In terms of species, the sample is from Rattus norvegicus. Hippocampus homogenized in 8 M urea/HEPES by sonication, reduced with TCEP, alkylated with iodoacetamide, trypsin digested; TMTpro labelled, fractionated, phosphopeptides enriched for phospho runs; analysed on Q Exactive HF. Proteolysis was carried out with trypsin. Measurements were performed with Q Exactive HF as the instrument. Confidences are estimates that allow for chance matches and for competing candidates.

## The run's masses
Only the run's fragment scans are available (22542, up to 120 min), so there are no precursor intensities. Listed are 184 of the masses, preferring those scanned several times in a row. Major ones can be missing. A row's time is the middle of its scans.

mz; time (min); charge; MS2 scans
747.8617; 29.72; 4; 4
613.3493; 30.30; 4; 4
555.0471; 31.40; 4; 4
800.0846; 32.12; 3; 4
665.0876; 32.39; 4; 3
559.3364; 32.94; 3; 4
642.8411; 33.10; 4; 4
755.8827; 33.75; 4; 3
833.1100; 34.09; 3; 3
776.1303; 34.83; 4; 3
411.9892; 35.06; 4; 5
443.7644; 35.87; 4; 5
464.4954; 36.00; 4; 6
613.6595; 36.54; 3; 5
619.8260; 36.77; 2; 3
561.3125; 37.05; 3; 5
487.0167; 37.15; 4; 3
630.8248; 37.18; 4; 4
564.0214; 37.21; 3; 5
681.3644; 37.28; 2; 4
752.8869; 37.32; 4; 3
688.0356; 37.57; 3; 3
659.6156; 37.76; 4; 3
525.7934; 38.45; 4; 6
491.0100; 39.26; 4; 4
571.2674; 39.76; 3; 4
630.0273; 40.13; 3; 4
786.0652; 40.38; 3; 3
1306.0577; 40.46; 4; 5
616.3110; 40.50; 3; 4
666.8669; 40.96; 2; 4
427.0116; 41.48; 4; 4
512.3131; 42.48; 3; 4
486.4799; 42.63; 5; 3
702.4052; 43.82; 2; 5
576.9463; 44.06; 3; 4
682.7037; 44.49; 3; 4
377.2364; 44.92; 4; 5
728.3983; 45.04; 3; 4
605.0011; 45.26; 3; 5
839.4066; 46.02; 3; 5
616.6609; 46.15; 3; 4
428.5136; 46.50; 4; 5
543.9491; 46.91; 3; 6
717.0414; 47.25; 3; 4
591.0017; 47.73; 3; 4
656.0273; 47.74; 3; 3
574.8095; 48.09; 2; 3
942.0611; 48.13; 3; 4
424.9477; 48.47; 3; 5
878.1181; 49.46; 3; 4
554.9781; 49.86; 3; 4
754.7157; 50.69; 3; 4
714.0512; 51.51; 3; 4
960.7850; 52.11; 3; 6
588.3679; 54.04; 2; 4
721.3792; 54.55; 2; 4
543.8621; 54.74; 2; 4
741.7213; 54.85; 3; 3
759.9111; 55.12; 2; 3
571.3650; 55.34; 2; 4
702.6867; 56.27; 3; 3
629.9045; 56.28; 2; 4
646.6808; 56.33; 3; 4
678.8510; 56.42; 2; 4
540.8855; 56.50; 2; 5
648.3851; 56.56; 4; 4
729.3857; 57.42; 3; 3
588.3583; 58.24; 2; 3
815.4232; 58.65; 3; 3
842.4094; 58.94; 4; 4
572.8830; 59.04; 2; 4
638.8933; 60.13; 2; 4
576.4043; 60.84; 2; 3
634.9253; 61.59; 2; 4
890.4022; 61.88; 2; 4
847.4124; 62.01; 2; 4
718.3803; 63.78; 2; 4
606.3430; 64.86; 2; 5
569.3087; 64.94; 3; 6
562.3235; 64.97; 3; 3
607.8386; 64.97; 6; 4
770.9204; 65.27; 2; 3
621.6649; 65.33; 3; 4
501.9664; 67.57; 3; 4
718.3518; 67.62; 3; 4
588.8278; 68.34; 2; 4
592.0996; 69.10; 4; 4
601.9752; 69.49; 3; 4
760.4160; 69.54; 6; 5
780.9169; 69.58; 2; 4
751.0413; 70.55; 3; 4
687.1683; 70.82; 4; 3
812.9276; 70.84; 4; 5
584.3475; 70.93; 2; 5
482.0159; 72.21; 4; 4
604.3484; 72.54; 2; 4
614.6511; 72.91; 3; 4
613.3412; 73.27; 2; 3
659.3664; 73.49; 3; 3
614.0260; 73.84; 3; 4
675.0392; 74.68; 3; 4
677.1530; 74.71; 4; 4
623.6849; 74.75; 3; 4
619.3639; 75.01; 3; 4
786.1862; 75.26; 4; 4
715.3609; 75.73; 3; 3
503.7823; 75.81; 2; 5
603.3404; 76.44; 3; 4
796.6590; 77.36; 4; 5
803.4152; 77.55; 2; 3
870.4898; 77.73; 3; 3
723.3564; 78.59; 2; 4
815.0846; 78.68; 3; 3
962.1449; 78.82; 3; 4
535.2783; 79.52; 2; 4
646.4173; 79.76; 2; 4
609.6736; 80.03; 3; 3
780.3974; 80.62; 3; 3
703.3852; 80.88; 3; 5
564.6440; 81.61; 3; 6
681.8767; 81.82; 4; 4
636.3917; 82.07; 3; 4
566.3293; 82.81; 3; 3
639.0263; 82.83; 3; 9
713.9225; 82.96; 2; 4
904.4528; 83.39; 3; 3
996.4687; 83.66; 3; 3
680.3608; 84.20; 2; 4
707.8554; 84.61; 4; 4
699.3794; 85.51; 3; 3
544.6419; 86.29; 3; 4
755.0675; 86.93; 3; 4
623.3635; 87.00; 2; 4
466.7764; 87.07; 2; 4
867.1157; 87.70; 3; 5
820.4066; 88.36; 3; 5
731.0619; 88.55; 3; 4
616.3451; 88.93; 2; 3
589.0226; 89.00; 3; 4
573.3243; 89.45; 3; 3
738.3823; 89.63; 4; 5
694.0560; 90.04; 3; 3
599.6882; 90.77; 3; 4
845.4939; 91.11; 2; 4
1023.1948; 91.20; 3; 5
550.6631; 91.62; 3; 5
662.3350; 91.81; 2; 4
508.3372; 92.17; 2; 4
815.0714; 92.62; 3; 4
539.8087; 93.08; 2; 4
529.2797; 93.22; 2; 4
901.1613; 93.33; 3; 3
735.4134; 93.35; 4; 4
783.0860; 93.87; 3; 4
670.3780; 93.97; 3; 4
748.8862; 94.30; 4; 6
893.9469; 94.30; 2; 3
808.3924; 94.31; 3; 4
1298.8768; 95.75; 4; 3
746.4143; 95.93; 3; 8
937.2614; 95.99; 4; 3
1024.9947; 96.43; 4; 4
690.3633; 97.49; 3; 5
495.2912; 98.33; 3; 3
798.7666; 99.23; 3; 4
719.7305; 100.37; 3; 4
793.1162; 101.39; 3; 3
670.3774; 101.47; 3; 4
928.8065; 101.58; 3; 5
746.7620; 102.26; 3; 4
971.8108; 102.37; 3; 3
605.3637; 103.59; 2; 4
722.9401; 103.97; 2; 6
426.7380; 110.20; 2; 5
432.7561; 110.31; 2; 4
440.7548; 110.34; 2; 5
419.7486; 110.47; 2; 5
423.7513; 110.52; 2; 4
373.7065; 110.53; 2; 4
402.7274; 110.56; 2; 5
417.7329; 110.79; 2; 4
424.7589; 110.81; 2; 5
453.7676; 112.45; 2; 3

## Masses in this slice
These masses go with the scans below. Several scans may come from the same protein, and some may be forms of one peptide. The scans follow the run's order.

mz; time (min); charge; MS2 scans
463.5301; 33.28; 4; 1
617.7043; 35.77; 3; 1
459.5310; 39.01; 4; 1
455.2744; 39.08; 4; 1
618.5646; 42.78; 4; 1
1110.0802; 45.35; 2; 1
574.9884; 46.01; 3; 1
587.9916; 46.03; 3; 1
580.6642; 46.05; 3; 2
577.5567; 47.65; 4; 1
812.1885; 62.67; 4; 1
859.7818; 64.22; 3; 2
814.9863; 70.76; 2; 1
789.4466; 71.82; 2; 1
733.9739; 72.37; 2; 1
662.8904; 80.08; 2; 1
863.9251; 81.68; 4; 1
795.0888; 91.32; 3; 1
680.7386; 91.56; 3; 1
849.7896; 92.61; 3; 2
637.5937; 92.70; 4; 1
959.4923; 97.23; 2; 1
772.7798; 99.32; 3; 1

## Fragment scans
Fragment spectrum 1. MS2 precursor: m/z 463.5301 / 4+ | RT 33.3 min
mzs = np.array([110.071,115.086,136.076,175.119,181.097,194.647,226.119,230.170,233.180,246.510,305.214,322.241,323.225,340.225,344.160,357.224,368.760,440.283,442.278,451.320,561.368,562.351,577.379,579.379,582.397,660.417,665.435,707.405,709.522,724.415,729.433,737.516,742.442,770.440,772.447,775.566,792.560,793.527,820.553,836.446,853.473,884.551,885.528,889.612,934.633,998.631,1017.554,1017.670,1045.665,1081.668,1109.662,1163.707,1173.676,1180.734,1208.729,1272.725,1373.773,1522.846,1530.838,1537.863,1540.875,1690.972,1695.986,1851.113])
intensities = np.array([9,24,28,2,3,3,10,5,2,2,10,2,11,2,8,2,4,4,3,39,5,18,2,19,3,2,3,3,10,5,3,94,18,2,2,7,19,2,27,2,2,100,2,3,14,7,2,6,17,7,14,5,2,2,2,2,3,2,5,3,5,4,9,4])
Interpreted peaks: y1 +K[+304.2071] at 451.320; y2 +Q at 579.379; y3 +Y at 742.442; b1 +[+304.2071]-K[+304.2071] at 737.516; b2 +M[+15.9949] at 884.551; b4 +PQ at 1109.662; b5 +Y at 1272.725; y2-H2O at 561.368; y2-NH3 at 562.351; y4-NH3 at 853.473; b2-CH4SO at 820.553; b4-CH4SO at 1045.665; b5-CH4SO at 1208.729; a1 at 709.522; a4 at 1081.668; internal PQ at 226.119; imm Y at 136.076; intact tag at 305.214
Ranking:
- [+304.2071]-K[+304.2071]M[+15.9949]PQYQK[+304.2071]: 99%
Source protein: Syntaxin-binding protein 1 (Stxbp1, P61765) (or a close relative)

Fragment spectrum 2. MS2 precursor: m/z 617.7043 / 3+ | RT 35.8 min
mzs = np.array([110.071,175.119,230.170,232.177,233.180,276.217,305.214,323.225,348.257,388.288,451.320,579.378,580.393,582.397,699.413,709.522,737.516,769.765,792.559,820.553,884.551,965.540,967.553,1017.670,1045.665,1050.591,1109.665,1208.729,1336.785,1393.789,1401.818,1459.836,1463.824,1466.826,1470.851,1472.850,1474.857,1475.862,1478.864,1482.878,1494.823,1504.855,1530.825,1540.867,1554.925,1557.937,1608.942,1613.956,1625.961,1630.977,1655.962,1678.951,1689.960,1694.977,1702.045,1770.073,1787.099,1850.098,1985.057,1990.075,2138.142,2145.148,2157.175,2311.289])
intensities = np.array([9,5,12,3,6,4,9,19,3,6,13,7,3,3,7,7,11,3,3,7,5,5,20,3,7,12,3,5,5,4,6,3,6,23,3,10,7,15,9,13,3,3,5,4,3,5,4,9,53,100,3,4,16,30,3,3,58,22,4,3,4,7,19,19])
The same neutral mass as scan 1, at another charge, but 2 min later. Shared peaks include that scan's b1, b2, b4, y1 and y2.
Interpreted peaks: y1 +K[+304.2071] at 451.320; y2 +Q at 579.378; y5 +PQY at 967.553; b1 +[+304.2071]-K[+304.2071] at 737.516; b2 +M[+15.9949] at 884.551; b4 +PQ at 1109.665; y6-CH4SO at 1050.591; b2-CH4SO at 820.553; b4-CH4SO at 1045.665; b5-CH4SO at 1208.729; b6-CH4SO at 1336.785; a1 at 709.522; intact tag at 305.214
Ranking:
- [+304.2071]-K[+304.2071]M[+15.9949]PQYQK[+304.2071]: 90%
Source protein: Syntaxin-binding protein 1 (Stxbp1, P61765) (or a close relative)

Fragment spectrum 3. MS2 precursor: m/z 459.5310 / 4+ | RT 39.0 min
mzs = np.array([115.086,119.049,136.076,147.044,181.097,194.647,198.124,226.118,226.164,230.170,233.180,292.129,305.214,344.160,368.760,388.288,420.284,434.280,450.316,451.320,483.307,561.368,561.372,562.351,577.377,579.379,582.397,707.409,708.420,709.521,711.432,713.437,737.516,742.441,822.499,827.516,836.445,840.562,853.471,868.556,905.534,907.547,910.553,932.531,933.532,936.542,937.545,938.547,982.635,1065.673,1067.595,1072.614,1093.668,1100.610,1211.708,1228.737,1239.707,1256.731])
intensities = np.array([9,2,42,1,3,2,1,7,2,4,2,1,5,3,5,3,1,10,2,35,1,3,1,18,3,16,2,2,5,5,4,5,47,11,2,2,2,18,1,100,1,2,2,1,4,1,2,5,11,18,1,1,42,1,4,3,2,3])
Compared with scan 2, this peptide measures about 16.00 Da lighter. Shared peaks include scan 2's b1, y1 and y2. Shifted by that mass: that scan's b2 to 868.556, b4 to 1093.668.
Interpreted peaks: y1 +K[+304.2071] at 451.320; y1++ at 226.164; y2 +Q at 579.379; y3 +Y at 742.441; b1 +[+304.2071]-K[+304.2071] at 737.516; b2 +M at 868.556; b3++ +P at 483.307; b4 +Q at 1093.668; b5 +Y at 1256.731; y2-H2O at 561.368; y2-NH3 at 562.351; y4-NH3 at 853.471; b5-NH3 at 1239.707; a1 at 709.521; a2 at 840.562; a4 at 1065.673; a5 at 1228.737; internal PQ-CO at 198.124; internal PQ at 226.118; internal QY at 292.129; imm Y at 136.076; intact tag at 305.214
Ranking:
- [+304.2071]-K[+304.2071]MPQYQK[+304.2071]: 99%
Source protein: Syntaxin-binding protein 1 (Stxbp1, P61765) (or a close relative)

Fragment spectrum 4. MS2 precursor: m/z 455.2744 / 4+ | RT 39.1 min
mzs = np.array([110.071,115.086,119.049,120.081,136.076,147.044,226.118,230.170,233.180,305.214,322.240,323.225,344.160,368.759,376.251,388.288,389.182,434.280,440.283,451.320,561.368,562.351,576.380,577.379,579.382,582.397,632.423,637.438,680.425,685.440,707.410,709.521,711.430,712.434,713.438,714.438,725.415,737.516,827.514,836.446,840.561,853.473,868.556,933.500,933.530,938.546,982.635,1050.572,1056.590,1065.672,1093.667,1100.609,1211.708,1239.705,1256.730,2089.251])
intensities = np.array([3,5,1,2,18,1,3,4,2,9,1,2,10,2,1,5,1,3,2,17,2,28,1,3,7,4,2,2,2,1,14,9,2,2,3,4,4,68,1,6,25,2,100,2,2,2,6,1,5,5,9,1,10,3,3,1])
Interpreted peaks: y1 +K[+304.2071] at 451.320; y2 +Q at 579.382; y4 +Q[-17.0265]Y at 853.473; b1 +[+304.2071]-K[+304.2071] at 737.516; b2 +M at 868.556; b5 +PQ[-17.0265]Y at 1239.705; y2-H2O at 561.368; y2-NH3 at 562.351; y3-NH3 at 725.415; y4-NH3 at 836.446; y5-NH3 at 933.500; a1 at 709.521; a2 at 840.561; a5 at 1211.708; imm Y at 136.076; intact tag at 305.214
Ranking:
- [+304.2071]-K[+304.2071]MPQ[-17.0265]YQK[+304.2071]: 20%
- [+304.2071]-K[+304.2071]MPQYQ[-17.0265]K[+304.2071]: 20%
- another sequence or form: 60%
Source protein: Syntaxin-binding protein 1 (Stxbp1, P61765) (or a close relative), if the peptide is right

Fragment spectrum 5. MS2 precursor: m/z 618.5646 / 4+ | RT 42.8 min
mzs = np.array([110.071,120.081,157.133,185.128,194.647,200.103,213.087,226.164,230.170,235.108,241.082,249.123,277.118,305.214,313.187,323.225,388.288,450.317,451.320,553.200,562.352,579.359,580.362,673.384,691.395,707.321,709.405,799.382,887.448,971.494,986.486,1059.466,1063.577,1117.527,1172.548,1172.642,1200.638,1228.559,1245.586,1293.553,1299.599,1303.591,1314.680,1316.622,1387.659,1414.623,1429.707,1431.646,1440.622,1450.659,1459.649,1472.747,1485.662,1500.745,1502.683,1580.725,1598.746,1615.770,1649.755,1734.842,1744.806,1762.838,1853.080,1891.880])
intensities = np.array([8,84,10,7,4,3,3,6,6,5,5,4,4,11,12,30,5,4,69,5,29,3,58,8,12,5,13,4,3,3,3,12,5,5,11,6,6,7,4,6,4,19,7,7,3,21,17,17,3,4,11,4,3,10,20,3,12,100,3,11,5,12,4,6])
Interpreted peaks: y1 +K[+304.2071] at 451.320; y1++ at 226.164; y2 +E at 580.362; y3 +E at 709.405; y5 +DF at 971.494; b7 at 1063.577; b8 +H at 1200.638; b9 +N at 1314.680; b10 +D at 1429.707; b11 +A at 1500.745; b12 +D at 1615.770; b13 +F at 1762.838; b14 +E at 1891.880; y2-H2O at 562.352; y3-H2O at 691.395; b12-NH3 at 1598.746; b12-H2O++ at 799.382; a8 at 1172.642; a11 at 1472.747; a13 at 1734.842; internal AQ at 200.103; internal FE-CO at 249.123; internal FE at 277.118; imm H at 110.071; imm F at 120.081; intact tag at 305.214
Ranking:
- [+304.2071]-LAQMISDHNDADFEEK[+304.2071]: 99%
Source protein: Ubiquitin associated protein 2-like (Ubap2l, A0A8I5ZUK2)

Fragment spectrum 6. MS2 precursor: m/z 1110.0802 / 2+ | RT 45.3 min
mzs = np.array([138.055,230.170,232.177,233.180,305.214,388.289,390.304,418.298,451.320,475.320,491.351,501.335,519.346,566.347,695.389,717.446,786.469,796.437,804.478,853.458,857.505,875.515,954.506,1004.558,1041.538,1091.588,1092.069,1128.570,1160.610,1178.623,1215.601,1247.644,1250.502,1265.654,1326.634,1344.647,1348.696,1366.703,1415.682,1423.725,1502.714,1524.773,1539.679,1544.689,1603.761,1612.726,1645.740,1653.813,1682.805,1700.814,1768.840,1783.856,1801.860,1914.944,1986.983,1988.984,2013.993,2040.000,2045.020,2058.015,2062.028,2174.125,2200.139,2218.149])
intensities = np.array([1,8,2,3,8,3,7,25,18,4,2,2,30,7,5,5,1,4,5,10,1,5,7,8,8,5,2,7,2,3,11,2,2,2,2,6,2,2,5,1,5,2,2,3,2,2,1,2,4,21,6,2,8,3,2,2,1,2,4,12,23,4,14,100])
Interpreted peaks: y1 +K[+304.2071] at 451.320; y2 +D at 566.347; y3 +E at 695.389; y4 +T at 796.437; y5 +G at 853.458; y6 +T at 954.506; y7 +S at 1041.538; y8 +S at 1128.570; y9 +S at 1215.601; y10 +E at 1344.647; y11 +A at 1415.682; y12 +S at 1502.714; y13 +T at 1603.761; y14 +P at 1700.814; y15 +T at 1801.860; b1 +[+304.2071]-L at 418.298; b2 +T at 519.346; b4 +PT at 717.446; b5 +S at 804.478; b6 +A at 875.515; b7 +E at 1004.558; b8 +S at 1091.588; b9 +S at 1178.623; b10 +S at 1265.654; b11 +T at 1366.703; b12 +G at 1423.725; b13 +T at 1524.773; b14 +E at 1653.813; b15 +D at 1768.840; y10-H2O at 1326.634; y14-H2O at 1682.805; y15-H2O at 1783.856; b2-H2O at 501.335; b5-H2O at 786.469; b6-H2O at 857.505; b9-H2O at 1160.610; b10-H2O at 1247.644; b11-H2O at 1348.696; a1 at 390.304; a2 at 491.351; intact tag at 305.214
Ranking:
- [+304.2071]-LTPTSAESSSTGTEDK[+304.2071]: 99%
Source protein: Sequestosome-1 (Sqstm1, O08623)

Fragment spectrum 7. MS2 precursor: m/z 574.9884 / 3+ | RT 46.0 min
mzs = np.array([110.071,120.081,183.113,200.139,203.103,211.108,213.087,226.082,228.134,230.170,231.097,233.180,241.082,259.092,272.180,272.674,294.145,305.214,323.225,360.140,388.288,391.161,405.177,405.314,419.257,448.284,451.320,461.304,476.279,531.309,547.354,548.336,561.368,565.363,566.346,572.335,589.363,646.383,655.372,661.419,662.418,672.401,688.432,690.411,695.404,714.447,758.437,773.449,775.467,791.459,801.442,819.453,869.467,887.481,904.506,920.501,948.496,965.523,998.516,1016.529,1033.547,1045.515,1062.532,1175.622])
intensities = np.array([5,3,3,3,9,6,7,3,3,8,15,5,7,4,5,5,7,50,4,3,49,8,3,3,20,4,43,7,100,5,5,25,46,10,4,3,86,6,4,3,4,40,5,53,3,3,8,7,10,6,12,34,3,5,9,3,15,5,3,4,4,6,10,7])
Interpreted peaks: y1 +K[+304.2071] at 451.320; y2 +N[-17.0265] at 548.336; y3 +L at 661.419; y4 +N at 775.467; y5 +E at 904.506; y6 +E at 1033.547; b1 +[+304.2071]-N at 419.257; b2 +G at 476.279; b3 +I at 589.363; b4 +T at 690.411; b5 +E at 819.453; b6 +E at 948.496; b7 +N at 1062.532; b8 +L at 1175.622; y2-NH3 at 531.309; y4-NH3 at 758.437; y5-NH3 at 887.481; y6-NH3 at 1016.529; b3-NH3 at 572.335; b4-H2O at 672.401; b5-H2O at 801.442; b7-NH3 at 1045.515; a2 at 448.284; a3 at 561.368; a4 at 662.418; a5 at 791.459; a6 at 920.501; internal LN[-17.0265]-CO at 183.113; internal NL-CO at 200.139; internal TE-CO at 203.103; internal LN[-17.0265] at 211.108; internal TE-H2O at 213.087; internal NL at 228.134; internal TE at 231.097; internal EE-H2O at 241.082; internal EE at 259.092; internal TEE at 360.140; intact tag at 305.214
Ranking:
- [+304.2071]-NGITEENLN[-17.0265]K[+304.2071]: 70%
- [+304.2071]-NGITEEN[-17.0265]LNK[+304.2071]: 5%
- another sequence or form: 25%
Source protein: Syntaxin-binding protein 1 (Stxbp1, P61765), if the peptide is right

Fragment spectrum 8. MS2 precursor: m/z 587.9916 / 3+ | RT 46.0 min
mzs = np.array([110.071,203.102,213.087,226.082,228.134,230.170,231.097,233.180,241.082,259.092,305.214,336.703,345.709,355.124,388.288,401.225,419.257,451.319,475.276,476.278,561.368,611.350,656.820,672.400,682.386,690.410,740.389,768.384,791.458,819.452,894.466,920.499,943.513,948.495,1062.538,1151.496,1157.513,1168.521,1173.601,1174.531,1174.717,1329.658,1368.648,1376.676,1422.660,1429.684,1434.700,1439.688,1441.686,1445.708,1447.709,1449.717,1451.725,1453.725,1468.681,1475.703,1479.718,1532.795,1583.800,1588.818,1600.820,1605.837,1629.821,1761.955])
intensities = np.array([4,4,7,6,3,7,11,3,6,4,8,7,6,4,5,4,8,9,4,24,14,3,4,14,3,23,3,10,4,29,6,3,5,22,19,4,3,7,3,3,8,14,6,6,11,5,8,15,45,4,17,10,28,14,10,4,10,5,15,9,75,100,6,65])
Interpreted peaks: nothing assigned
Ranking: no peptide assigned

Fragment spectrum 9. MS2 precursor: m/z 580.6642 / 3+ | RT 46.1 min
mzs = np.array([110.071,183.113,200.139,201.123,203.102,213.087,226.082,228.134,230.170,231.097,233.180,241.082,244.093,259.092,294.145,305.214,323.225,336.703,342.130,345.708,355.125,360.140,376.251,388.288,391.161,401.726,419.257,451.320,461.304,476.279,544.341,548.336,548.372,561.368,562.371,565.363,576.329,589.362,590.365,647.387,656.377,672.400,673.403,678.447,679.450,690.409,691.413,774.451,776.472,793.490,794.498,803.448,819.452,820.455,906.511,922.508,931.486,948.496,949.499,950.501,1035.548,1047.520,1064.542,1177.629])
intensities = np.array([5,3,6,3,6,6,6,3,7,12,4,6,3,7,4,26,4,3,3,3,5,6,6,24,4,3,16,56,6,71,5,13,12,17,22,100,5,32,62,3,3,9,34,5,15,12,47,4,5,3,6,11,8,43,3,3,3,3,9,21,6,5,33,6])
Interpreted peaks: y1 +K[+304.2071] at 451.320; y2 +N at 565.363; y3 +L at 678.447; b1 +[+304.2071]-N at 419.257; b2 +G at 476.279; b3 +I at 589.362; b4 +T at 690.409; b5 +E at 819.452; b6 +E at 948.496; y2-NH3 at 548.336; b4-H2O at 672.400; a3 at 561.368; internal TEE-H2O at 342.130; internal TEE at 360.140; intact tag at 305.214
Ranking:
- [+304.2071]-NGITEENLNK[+304.2071]: 99%
Source protein: Syntaxin-binding protein 1 (Stxbp1, P61765)

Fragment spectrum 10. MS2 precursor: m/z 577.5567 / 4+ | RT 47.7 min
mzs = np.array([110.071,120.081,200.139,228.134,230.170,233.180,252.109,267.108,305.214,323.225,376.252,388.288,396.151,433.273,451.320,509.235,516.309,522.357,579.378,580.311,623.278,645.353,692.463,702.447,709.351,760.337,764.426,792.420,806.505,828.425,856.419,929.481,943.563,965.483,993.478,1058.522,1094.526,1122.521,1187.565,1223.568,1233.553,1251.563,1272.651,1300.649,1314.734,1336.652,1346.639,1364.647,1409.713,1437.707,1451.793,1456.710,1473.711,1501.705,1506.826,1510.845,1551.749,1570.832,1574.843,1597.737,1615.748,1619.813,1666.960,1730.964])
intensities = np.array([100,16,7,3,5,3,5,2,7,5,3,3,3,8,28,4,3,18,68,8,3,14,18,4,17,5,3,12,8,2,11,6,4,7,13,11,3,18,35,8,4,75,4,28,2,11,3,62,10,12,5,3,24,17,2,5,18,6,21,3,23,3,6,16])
Interpreted peaks: y1 +K[+304.2071] at 451.320; y2 +A at 522.357; y3 +G at 579.378; y4 +L at 692.463; y5 +N at 806.505; y6 +H at 943.563; y9 +EEL at 1314.734; y10 +H at 1451.793; b1 +[+304.2071]-A at 376.252; b2 +G at 433.273; b3 +M[+15.9949] at 580.311; b4 +E at 709.351; b5 +F at 856.419; b6 +H at 993.478; b7 +E at 1122.521; b8 +E at 1251.563; b9 +L at 1364.647; b10 +H at 1501.705; b11 +N at 1615.748; b3-CH4SO at 516.309; b4-CH4SO at 645.353; b5-CH4SO at 792.420; b6-CH4SO at 929.481; b7-CH4SO at 1058.522; b8-CH4SO at 1187.565; b8-H2O at 1233.553; b9-CH4SO at 1300.649; b9-H2O at 1346.639; b10-CH4SO at 1437.707; b11-CH4SO at 1551.749; b11-H2O at 1597.737; a5 at 828.425; a6 at 965.483; a7 at 1094.526; a8 at 1223.568; a9 at 1336.652; a10 at 1473.711; internal NL-CO at 200.139; internal NL at 228.134; internal HN at 252.109; internal HE at 267.108; internal HEE at 396.151; internal HEEL at 509.235; imm H at 110.071; imm F at 120.081; intact tag at 305.214
Ranking:
- [+304.2071]-AGM[+15.9949]EFHEELHNLGAK[+304.2071]: 99%
Source protein: Inactive phospholipase C-like protein 1 (Plcl1, Q62688)

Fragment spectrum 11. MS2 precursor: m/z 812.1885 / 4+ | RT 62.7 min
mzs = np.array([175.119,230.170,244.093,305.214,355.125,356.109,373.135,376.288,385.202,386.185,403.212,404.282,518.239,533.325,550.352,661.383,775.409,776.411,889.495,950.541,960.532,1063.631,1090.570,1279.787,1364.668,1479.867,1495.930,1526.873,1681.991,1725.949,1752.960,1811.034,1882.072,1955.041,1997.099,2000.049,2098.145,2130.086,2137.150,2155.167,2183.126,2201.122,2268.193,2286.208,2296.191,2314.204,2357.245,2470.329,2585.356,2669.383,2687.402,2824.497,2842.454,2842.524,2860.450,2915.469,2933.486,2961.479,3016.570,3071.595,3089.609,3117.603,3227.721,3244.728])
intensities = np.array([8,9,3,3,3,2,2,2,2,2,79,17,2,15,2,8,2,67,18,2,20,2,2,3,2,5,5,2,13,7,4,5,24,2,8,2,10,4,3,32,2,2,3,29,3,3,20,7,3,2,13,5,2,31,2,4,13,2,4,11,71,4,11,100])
Interpreted peaks: y1 +R at 175.119; y3 +PM at 403.212; y4 +D at 518.239; y5 +K[+304.2071] at 950.541; y6 +I at 1063.631; y7 +K[+304.2071] at 1495.930; y9 +GE at 1681.991; y10 +E at 1811.034; y11 +A at 1882.072; y12 +D at 1997.099; y13 +T at 2098.145; y14 +G at 2155.167; y15 +M at 2286.208; y16 +A at 2357.245; y17 +L at 2470.329; y18 +D at 2585.356; y20 +EQ at 2842.454; b1 +[+304.2071]-V at 404.282; b2 +E at 533.325; b3 +Q at 661.383; b4 +D at 776.411; b5 +L at 889.495; b6 +A at 960.532; b10 at 1364.668; b15 at 2183.126; b16 +I at 2296.191; b20 at 3071.595; y3-H2O at 385.202; y3-NH3 at 386.185; y14-H2O at 2137.150; y15-H2O at 2268.193; a1 at 376.288; internal QD at 244.093; internal EQD-H2O at 355.125; internal EQD at 373.135; intact tag at 305.214
Ranking:
- [+304.2071]-VEQDLAMGTDAEGEK[+304.2071]IK[+304.2071]DPMR: 99%
Source protein: Syntaxin-binding protein 1 (Stxbp1, P61765)

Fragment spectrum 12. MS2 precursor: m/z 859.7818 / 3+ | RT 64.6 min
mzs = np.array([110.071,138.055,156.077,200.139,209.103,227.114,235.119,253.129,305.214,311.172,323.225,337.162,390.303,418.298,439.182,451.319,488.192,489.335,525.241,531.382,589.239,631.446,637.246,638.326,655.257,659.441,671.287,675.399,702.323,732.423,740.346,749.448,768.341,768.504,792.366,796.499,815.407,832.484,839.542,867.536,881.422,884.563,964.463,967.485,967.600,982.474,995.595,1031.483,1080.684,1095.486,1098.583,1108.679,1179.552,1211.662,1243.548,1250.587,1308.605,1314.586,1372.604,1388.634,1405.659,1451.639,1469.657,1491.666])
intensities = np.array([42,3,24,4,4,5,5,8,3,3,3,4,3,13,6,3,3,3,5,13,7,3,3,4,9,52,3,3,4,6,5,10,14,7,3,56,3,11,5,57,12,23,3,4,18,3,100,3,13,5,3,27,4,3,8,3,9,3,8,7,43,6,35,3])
Interpreted peaks: y1 +H at 156.077; y2 +A at 227.114; y4 +NM[+15.9949] at 488.192; y5 +T at 589.239; y6 +I at 702.323; y7 +I at 815.407; y9 +SE at 1031.483; y12 +PED at 1372.604; y13 +P at 1469.657; b1 +[+304.2071]-L at 418.298; b2 +I at 531.382; b3 +Q at 659.441; b4 +H at 796.499; b5 +A at 867.536; b6 +Q at 995.595; b7 +I at 1108.679; y2-H2O at 209.103; y5-CH4SO at 525.241; y6-CH4SO at 638.326; y9-CH4SO at 967.485; y12-CH4SO at 1308.605; y13-CH4SO at 1405.659; y13-H2O at 1451.639; a1 at 390.303; a3 at 631.446; a4 at 768.504; a5 at 839.542; a6 at 967.600; a7 at 1080.684; internal QHA at 337.162; internal PPED at 439.182; internal PPEDSE at 655.257; internal PEDSEI at 671.287; imm H at 110.071; intact tag at 305.214
Ranking:
- [+304.2071]-LIQHAQIPPEDSEIITNM[+15.9949]AH: 99%
Source protein: Syntaxin-binding protein 1 (Stxbp1, P61765)

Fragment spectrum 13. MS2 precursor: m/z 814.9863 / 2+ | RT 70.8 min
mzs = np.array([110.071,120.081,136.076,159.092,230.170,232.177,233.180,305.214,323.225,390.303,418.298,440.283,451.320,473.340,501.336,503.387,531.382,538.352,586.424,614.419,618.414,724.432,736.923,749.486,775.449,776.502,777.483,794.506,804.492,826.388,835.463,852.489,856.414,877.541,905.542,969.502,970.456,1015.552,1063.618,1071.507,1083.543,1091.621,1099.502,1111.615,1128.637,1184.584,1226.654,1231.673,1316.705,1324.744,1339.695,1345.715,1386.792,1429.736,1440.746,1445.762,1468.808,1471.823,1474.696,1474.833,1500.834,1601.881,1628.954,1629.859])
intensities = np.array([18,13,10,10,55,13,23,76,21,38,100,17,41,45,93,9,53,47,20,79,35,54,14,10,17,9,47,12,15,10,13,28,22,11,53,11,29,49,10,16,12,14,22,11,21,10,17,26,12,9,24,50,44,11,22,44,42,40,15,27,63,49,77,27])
Interpreted peaks: y1 +K[+304.2071] at 451.320; y2 +S at 538.352; y3 +W at 724.432; y4 +Q at 852.489; y5 +Y at 1015.552; y6 +I at 1128.637; b2 +[+304.2071]-PV at 501.336; b3 +I at 614.419; b4 +Y at 777.483; b5 +Q at 905.542; b6 +W at 1091.621; y4-NH3 at 835.463; y6-NH3 at 1111.615; a2 at 473.340; a3 at 586.424; a4 at 749.486; a5 at 877.541; imm Y at 136.076; imm W at 159.092; intact tag at 305.214
Ranking:
- [+304.2071]-PVIYQWSK[+304.2071]: 99%
Source protein: Leucine-rich glioma-inactivated protein 1 (Lgi1, Q8K4Y5)

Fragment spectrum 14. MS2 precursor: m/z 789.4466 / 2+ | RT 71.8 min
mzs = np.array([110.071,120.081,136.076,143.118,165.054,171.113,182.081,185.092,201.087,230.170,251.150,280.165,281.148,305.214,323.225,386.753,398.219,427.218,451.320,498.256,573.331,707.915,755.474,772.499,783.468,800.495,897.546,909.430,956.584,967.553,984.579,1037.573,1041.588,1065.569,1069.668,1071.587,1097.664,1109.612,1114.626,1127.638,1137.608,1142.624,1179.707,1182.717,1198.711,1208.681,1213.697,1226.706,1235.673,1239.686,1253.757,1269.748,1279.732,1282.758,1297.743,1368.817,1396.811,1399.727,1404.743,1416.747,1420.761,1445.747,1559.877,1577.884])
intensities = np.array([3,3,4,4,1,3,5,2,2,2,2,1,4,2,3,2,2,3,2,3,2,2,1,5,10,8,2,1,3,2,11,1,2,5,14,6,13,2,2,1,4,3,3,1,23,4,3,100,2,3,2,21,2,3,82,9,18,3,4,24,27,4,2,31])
Interpreted peaks: y1 +Y at 182.081; y2 +V at 281.148; b4 at 800.495; b5 +P at 897.546; b6 +S at 984.579; b7 +L at 1097.664; b8 +E at 1226.706; b9 +A at 1297.743; b10 +V at 1396.811; b2-NH3 at 573.331; b4-NH3 at 783.468; b6-NH3 at 967.553; b9-H2O at 1279.732; a4 at 772.499; a6 at 956.584; a7 at 1069.668; a8 at 1198.711; a9 at 1269.748; a10 at 1368.817; parent at 1577.884; internal AV-CO at 143.118; internal AV at 171.113; internal PS at 185.092; internal EA at 201.087; internal PSLE at 427.218; internal PSLEA at 498.256; imm Y at 136.076; intact tag at 305.214
Ranking:
- [+304.2071]-REPLPSLEAVY: 99%
Source protein: Syntaxin-binding protein 1 (Stxbp1, P61765)

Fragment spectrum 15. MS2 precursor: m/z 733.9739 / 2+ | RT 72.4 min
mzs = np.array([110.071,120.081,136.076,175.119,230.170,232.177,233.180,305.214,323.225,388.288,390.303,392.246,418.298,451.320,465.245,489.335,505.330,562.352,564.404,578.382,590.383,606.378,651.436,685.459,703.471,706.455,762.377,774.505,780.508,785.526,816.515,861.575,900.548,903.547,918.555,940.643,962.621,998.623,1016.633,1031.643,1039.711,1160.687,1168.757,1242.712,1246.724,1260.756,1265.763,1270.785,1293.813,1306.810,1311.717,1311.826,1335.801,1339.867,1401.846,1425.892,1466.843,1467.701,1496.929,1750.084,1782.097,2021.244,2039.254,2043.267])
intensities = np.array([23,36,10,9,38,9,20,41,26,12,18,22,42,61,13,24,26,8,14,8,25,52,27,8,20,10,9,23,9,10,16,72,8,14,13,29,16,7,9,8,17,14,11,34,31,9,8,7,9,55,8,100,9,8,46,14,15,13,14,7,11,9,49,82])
Interpreted peaks: y1 +K[+304.2071] at 451.320; y2 +L at 564.404; y3 +S at 651.436; y5 +PL at 861.575; y6 +T at 962.621; b1 +[+304.2071]-S at 392.246; b2 +L at 505.330; b3 +T at 606.378; b5 +PL at 816.515; b6 +S at 903.547; b7 +L at 1016.633; b7-H2O at 998.623; a3 at 578.382; intact tag at 305.214
Ranking:
- [+304.2071]-SLTPLSLK[+304.2071]: 99%
Source protein: Neuronal tyrosine-phosphorylated phosphoinositide-3-kinase adaptor 2 (Nyap2, A0A8I5ZK71)

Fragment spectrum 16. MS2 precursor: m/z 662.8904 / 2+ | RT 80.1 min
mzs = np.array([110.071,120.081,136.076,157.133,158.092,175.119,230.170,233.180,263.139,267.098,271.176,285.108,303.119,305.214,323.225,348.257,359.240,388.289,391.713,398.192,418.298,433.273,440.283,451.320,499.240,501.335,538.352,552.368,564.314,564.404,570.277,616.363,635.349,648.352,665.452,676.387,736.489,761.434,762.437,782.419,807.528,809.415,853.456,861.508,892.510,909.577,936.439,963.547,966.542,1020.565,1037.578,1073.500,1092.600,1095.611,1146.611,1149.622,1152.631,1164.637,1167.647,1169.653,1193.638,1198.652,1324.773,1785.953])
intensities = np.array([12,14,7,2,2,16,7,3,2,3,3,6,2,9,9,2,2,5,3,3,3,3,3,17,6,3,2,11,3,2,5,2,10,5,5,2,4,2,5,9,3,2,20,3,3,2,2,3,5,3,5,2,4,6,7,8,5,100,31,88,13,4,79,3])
Interpreted peaks: y1 +R at 175.119; y3 +AI at 359.240; y8 at 892.510; y9 +A at 963.547; b2 +[+304.2071]-GA at 433.273; b3 +M at 564.314; b4 +A at 635.349; b5 +F at 782.419; b6 +A at 853.456; b7 +L at 966.542; b8 +A at 1037.578; y1-NH3 at 158.092; y2-NH3 at 271.176; parent at 1324.773; imm F at 120.081; intact tag at 305.214
Ranking:
- [+304.2071]-GAMAFALAIR: 99%
Source protein: Sodium/hydrogen exchanger 6 (Slc9a6, D3ZJ86)

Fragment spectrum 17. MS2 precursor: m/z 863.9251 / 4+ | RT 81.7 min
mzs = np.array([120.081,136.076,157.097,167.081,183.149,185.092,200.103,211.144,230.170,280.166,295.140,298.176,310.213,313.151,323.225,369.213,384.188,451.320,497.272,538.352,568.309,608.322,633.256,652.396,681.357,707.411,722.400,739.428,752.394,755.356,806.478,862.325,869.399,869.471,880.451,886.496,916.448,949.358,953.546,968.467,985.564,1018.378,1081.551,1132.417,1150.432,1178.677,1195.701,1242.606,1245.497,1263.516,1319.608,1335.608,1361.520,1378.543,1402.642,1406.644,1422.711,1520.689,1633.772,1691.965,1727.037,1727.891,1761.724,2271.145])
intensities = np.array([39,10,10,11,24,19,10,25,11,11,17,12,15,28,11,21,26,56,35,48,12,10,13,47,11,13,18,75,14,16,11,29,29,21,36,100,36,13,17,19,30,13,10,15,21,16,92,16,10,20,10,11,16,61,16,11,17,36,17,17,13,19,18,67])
Interpreted peaks: y1 +K[+304.2071] at 451.320; y2 +S at 538.352; y3 +N at 652.396; y4 +S at 739.428; y5 +F at 886.496; y6 +V at 985.564; y8 +PL at 1195.701; y13 at 1691.965; b6 at 633.256; b8 +ND at 862.325; b9 +S at 949.358; b11 +SN at 1150.432; b12 +L at 1263.516; b13 +D at 1378.543; b17 at 1761.724; y4-NH3 at 722.400; y5-NH3 at 869.471; y8-NH3 at 1178.677; b10-H2O at 1018.378; b11-H2O at 1132.417; b12-H2O at 1245.497; b13-NH3 at 1361.520; internal PS-CO at 157.097; internal PS-H2O at 167.081; internal PL-CO at 183.149; internal PS at 185.092; internal QA at 200.103; internal PL at 211.144; internal PSL-H2O at 280.166; internal PSQ-H2O at 295.140; internal PSL at 298.176; internal PLV at 310.213; internal PSQ at 313.151; internal APSL at 369.213; internal PSQA at 384.188; internal PSLAQ at 497.272; imm F at 120.081
Ranking:
- TPSSMENDSSNLDPSQAPSLAQPLVFSNSK[+304.2071]: 90%
Source protein: Ubiquitin associated protein 2-like (Ubap2l, A0A8I5ZUK2)

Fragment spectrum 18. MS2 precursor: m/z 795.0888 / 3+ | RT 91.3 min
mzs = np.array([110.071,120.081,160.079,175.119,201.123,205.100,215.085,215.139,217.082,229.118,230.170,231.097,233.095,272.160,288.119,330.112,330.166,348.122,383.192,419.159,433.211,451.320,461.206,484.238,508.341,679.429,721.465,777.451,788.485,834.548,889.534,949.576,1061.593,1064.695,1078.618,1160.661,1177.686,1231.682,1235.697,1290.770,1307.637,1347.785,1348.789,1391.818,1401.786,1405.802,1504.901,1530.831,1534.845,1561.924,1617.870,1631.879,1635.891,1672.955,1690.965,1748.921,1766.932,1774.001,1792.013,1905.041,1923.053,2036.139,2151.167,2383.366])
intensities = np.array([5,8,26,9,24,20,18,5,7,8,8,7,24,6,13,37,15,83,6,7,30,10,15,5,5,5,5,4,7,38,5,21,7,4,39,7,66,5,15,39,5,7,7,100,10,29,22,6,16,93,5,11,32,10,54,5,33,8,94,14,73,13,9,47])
Interpreted peaks: y1 +R at 175.119; y3 +NK[+304.2071] at 721.465; y4 +I at 834.548; y5 +D at 949.576; y6 +E at 1078.618; y7 +V at 1177.686; y8 +I at 1290.770; y9 +T at 1391.818; y10 +I at 1504.901; y11 +G at 1561.924; y12 +E at 1690.965; y13 +T at 1792.013; y14 +M at 1923.053; y15 +I at 2036.139; y16 +D at 2151.167; b2 +MT at 233.095; b3 +D at 348.122; b4 +I at 461.206; y6-NH3 at 1061.593; y7-NH3 at 1160.661; y12-H2O at 1672.955; y13-H2O at 1774.001; y14-H2O at 1905.041; b2-H2O at 215.085; b3-H2O at 330.112; a2 at 205.100; a4 at 433.211; internal DI-CO at 201.123; internal IT at 215.139; internal TD at 217.082; internal DI at 229.118; internal TE at 231.097; internal GIT at 272.160; internal TEG at 288.119; internal TDI at 330.166; internal MTEG at 419.159
Ranking:
- MTDIMTEGITIVEDINK[+304.2071]R: 99%
Source protein: Syntaxin-binding protein 1 (Stxbp1, P61765)

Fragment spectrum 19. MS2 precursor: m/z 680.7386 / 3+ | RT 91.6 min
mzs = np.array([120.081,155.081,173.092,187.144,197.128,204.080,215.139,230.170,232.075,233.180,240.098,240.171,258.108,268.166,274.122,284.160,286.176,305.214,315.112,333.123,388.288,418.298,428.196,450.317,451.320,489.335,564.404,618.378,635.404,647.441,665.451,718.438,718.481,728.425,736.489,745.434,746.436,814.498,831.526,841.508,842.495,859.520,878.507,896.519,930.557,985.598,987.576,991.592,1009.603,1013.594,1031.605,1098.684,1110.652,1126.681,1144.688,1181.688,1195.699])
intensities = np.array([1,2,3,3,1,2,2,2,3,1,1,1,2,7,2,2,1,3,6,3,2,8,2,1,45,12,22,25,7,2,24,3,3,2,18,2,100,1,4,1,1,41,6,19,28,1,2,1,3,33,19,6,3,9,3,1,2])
Interpreted peaks: y1 +K[+304.2071] at 451.320; y2 +L at 564.404; y3 +T at 665.451; y4 +A at 736.489; y5 +C[+57.0215] at 896.519; y6 +L at 1009.603; y7 +T at 1110.652; y8 +A at 1181.688; b1 +[+304.2071]-L at 418.298; b2 +A at 489.335; b3 +E at 618.378; b4 +Q at 746.436; b5 +I at 859.520; b6 +A at 930.557; b7 +T at 1031.605; b8 +L at 1144.688; y3-H2O at 647.441; y4-H2O at 718.481; y5-H2O at 878.507; y6-H2O at 991.592; b4-H2O at 728.425; b5-H2O at 841.508; b5-NH3 at 842.495; b7-H2O at 1013.594; b8-H2O at 1126.681; a4 at 718.438; a5 at 831.526; internal AT-H2O at 155.081; internal AT at 173.092; internal TL-CO at 187.144; internal TL-H2O at 197.128; internal C[+57.0215]A-CO at 204.080; internal TL at 215.139; internal C[+57.0215]A at 232.075; internal EQ-H2O at 240.098; internal EQ at 258.108; internal IAT-H2O at 268.166; internal LC[+57.0215] at 274.122; internal IAT at 286.176; internal C[+57.0215]AT-H2O at 315.112; internal C[+57.0215]AT at 333.123; intact tag at 305.214
Ranking:
- [+304.2071]-LAEQIATLC[+57.0215]ATLK[+304.2071]: 99%
Source protein: Syntaxin-binding protein 1 (Stxbp1, P61765)

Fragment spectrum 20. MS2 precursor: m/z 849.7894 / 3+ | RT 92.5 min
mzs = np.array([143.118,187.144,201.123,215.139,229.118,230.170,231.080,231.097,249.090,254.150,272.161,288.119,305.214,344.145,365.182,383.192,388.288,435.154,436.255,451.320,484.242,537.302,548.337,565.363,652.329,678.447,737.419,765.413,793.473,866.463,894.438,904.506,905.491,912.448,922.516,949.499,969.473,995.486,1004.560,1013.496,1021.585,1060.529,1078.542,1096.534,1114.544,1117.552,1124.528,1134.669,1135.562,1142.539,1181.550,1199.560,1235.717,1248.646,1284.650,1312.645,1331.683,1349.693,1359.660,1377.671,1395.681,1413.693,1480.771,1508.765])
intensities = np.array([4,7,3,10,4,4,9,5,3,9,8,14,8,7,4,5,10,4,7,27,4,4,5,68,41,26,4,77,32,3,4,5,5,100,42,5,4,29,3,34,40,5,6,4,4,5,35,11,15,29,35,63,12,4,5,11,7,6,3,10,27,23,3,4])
Interpreted peaks: y1 +K[+304.2071] at 451.320; y2 +N at 565.363; y3 +I at 678.447; y4 +D at 793.473; y5 +E at 922.516; y6 +V at 1021.585; y7 +I at 1134.669; y8 +T at 1235.717; b1 +[+304.2071]-M at 436.255; b2 +T at 537.302; b3 +D at 652.329; b4 +I at 765.413; b5 +M[+15.9949] at 912.448; b6 +T at 1013.496; b7 +E at 1142.539; b8 +G at 1199.560; b9 +I at 1312.645; b10 +T at 1413.693; y2-NH3 at 548.337; y5-H2O at 904.506; y5-NH3 at 905.491; y6-NH3 at 1004.560; b5-H2O at 894.438; b6-CH4SO at 949.499; b6-H2O at 995.486; b7-CH4SO at 1078.542; b7-H2O at 1124.528; b8-CH4SO at 1135.562; b8-H2O at 1181.550; b9-CH4SO at 1248.646; b10-CH4SO at 1349.693; b10-H2O at 1395.681; b11-H2O at 1508.765; a4 at 737.419; a7 at 1114.544; a9 at 1284.650; internal IT-CO at 187.144; internal DI-CO at 201.123; internal IT at 215.139; internal DI at 229.118; internal M[+15.9949]T-H2O at 231.080; internal TE at 231.097; internal M[+15.9949]T at 249.090; internal GIT-H2O at 254.150; internal GIT at 272.161; internal TEG at 288.119; internal VED at 344.145; internal M[+15.9949]TEG at 435.154; intact tag at 305.214
Ranking:
- [+304.2071]-MTDIM[+15.9949]TEGITIVEDINK[+304.2071]: 99%
Source protein: Syntaxin-binding protein 1 (Stxbp1, P61765)

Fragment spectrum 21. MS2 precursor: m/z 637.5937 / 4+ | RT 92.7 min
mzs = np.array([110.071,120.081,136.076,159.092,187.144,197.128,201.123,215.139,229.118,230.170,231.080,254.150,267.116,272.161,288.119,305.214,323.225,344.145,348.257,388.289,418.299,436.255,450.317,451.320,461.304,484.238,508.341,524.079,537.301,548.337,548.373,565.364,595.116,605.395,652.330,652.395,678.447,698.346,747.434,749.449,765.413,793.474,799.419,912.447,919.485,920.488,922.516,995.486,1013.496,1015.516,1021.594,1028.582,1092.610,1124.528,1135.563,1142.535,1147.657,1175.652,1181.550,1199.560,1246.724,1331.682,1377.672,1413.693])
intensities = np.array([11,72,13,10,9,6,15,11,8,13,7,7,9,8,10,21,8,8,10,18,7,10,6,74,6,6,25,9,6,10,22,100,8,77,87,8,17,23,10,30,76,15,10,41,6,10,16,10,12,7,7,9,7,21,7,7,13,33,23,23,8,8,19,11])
Same neutral mass as scan 20, in a different charge state and at about the same time. Recurring here: scan 20's b8, b10, y1, y2, y3, y4, y5 and y6.
Interpreted peaks: y1 +K[+304.2071] at 451.320; y2 +N at 565.364; y3 +I at 678.447; y4 +D at 793.474; y5 +E at 922.516; y6 +V at 1021.594; b1 +[+304.2071]-M at 436.255; b2 +T at 537.301; b3 +D at 652.330; b4 +I at 765.413; b5 +M[+15.9949] at 912.447; b6 +T at 1013.496; b7 +E at 1142.535; b8 +G at 1199.560; b10 +IT at 1413.693; y2-NH3 at 548.337; b6-H2O at 995.486; b7-H2O at 1124.528; b8-CH4SO at 1135.563; b8-H2O at 1181.550; internal IT-CO at 187.144; internal IT-H2O at 197.128; internal DI-CO at 201.123; internal IT at 215.139; internal DI at 229.118; internal GIT-H2O at 254.150; internal GIT at 272.161; internal TEG at 288.119; internal VED at 344.145; intact tag at 305.214
Ranking:
- [+304.2071]-MTDIM[+15.9949]TEGITIVEDINK[+304.2071]: 99%
Source protein: Syntaxin-binding protein 1 (Stxbp1, P61765)

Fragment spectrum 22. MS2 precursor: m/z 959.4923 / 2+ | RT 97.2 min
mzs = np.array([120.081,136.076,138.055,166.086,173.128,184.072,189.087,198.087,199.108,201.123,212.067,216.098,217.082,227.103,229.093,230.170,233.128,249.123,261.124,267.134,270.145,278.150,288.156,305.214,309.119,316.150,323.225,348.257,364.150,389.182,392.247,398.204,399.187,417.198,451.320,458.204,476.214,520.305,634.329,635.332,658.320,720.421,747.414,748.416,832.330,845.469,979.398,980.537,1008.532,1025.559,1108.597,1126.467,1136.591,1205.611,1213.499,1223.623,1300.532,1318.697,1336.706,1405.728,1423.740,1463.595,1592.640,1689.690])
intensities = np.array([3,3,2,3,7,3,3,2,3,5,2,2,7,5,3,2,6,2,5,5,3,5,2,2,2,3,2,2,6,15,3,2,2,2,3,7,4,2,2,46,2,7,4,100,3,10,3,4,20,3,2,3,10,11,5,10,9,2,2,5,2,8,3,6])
Interpreted peaks: y1 +F at 166.086; y2 +T at 267.134; b1 +[+304.2071]-S at 392.247; b2 +Q at 520.305; b3 +D at 635.332; b4 +L at 748.416; b5 +P at 845.469; b6 +Y at 1008.532; b7 +Q at 1136.591; b8 +S at 1223.623; b9 +L at 1336.706; b10 +S at 1423.740; y2-H2O at 249.123; y3-H2O at 364.150; b8-H2O at 1205.611; b9-H2O at 1318.697; b10-H2O at 1405.728; a4 at 720.421; a6 at 980.537; a7 at 1108.597; internal SL-CO at 173.128; internal DT-CO at 189.087; internal QS-H2O at 198.087; internal SL at 201.123; internal QS at 216.098; internal DT at 217.082; internal PY-CO at 233.128; internal PY at 261.124; internal SLS-H2O at 270.145; internal SLS at 288.156; internal SID at 316.150; internal PYQ at 389.182; internal SIDT at 417.198; internal PYQS at 476.214; imm F at 120.081; imm Y at 136.076; intact tag at 305.214
Ranking:
- [+304.2071]-SQDLPYQSLSIDTF: 99%
Source protein: Leucine-rich glioma-inactivated protein 1 (Lgi1, Q8K4Y5)

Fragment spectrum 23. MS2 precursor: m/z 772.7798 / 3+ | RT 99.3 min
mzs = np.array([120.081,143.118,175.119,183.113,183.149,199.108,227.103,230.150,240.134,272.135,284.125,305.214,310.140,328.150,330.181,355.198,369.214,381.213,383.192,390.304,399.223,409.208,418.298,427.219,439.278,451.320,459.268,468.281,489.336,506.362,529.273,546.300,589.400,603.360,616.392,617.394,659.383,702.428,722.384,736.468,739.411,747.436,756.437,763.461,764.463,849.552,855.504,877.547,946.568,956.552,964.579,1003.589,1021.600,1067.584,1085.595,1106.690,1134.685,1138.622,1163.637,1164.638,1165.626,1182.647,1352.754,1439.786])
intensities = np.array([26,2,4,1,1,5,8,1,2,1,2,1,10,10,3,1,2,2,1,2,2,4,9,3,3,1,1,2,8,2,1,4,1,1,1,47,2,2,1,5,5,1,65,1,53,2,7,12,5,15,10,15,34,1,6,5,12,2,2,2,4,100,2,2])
Interpreted peaks: y1 +R at 175.119; y4 +AVN at 459.268; y5 +S at 546.300; y6 +L at 659.383; y7 +P at 756.437; y8 +V at 855.504; y9 +T at 956.552; y10 +E at 1085.595; y11 +P at 1182.647; y13 +GI at 1352.754; y14 +S at 1439.786; b1 +[+304.2071]-I at 418.298; b2 +A at 489.336; b3 +Q at 617.394; b4 +F at 764.463; b5 +L at 877.547; b6 +S at 964.579; b7 +G at 1021.600; b8 +I at 1134.685; y2-NH3 at 272.135; y5-NH3 at 529.273; y7-NH3 at 739.411; y10-H2O at 1067.584; y11-H2O at 1164.638; y11-NH3 at 1165.626; b4-NH3 at 747.436; b6-H2O at 946.568; b7-H2O at 1003.589; a1 at 390.304; a3 at 589.400; a4 at 736.468; a5 at 849.552; a8 at 1106.690; internal PE-CO at 199.108; internal PE at 227.103; internal PET-H2O at 310.140; internal PET at 328.150; internal SGIP at 355.198; internal PLSA at 369.214; internal PETV at 427.219; internal PLSAV at 468.281; imm F at 120.081; intact tag at 305.214
Ranking:
- [+304.2071]-IAQFLSGIPETVPLSAVNR: 99%
Source protein: 3-ketoacyl-CoA thiolase A, peroxisomal (Acaa1a, P21775) (or a close relative)

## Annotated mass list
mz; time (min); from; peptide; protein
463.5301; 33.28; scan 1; [+304.2071]-K[+304.2071]M[+15.9949]PQYQK[+304.2071]; Stxbp1 (or a close relative)
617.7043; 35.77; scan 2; [+304.2071]-K[+304.2071]M[+15.9949]PQYQK[+304.2071]; Stxbp1 (or a close relative)
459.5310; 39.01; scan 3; [+304.2071]-K[+304.2071]MPQYQK[+304.2071]; Stxbp1 (or a close relative)
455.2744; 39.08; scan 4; [+304.2071]-K[+304.2071]MPQ[-17.0265]YQK[+304.2071] (only a guess); Stxbp1 (or a close relative), if the peptide is right
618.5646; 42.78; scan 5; [+304.2071]-LAQMISDHNDADFEEK[+304.2071]; Ubap2l
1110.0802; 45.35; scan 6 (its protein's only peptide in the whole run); [+304.2071]-LTPTSAESSSTGTEDK[+304.2071]; Sqstm1 (rests on one peptide)
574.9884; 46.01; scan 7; [+304.2071]-NGITEENLN[-17.0265]K[+304.2071] (uncertain); Stxbp1, if the peptide is right
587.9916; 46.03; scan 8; no label; -
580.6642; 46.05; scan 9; [+304.2071]-NGITEENLNK[+304.2071]; Stxbp1
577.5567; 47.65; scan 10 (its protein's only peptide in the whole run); [+304.2071]-AGM[+15.9949]EFHEELHNLGAK[+304.2071]; Plcl1 (rests on one peptide)
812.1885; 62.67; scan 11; [+304.2071]-VEQDLAMGTDAEGEK[+304.2071]IK[+304.2071]DPMR; Stxbp1
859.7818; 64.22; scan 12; [+304.2071]-LIQHAQIPPEDSEIITNM[+15.9949]AH; Stxbp1
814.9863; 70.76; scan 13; [+304.2071]-PVIYQWSK[+304.2071]; Lgi1
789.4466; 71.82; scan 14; [+304.2071]-REPLPSLEAVY; Stxbp1
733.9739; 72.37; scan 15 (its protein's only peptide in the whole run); [+304.2071]-SLTPLSLK[+304.2071]; Nyap2 (rests on one peptide)
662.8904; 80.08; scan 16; [+304.2071]-GAMAFALAIR; Slc9a6
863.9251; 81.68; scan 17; TPSSMENDSSNLDPSQAPSLAQPLVFSNSK[+304.2071]; Ubap2l
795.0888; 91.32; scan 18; MTDIMTEGITIVEDINK[+304.2071]R; Stxbp1
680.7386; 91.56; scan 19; [+304.2071]-LAEQIATLC[+57.0215]ATLK[+304.2071]; Stxbp1
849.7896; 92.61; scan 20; [+304.2071]-MTDIM[+15.9949]TEGITIVEDINK[+304.2071]; Stxbp1
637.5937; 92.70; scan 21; [+304.2071]-MTDIM[+15.9949]TEGITIVEDINK[+304.2071]; Stxbp1
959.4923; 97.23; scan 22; [+304.2071]-SQDLPYQSLSIDTF; Lgi1
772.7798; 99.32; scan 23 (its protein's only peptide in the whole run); [+304.2071]-IAQFLSGIPETVPLSAVNR; Acaa1a (or a close relative) (rests on one peptide)

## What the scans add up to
- Scans 1, 2, 3, 9, 11, 12, 14, 18, 19, 20 and 21: 8 peptides of Syntaxin-binding protein 1 (Stxbp1, P61765). These scans cover residues 47-75, 172-184, 333-339, 368-388 and 416-445 of its 594 residues. 1 of the peptides could also come from a close relative. Scans 4 and 7 may belong here too.
- Scans 5 and 17: 2 peptides of Ubiquitin associated protein 2-like (Ubap2l, A0A8I5ZUK2). These scans cover residues 38-53 and 327-356 of its 1123 residues.
- Scans 13 and 22: 2 peptides of Leucine-rich glioma-inactivated protein 1 (Lgi1, Q8K4Y5). These scans cover residues 229-242 and 408-415 of its 557 residues.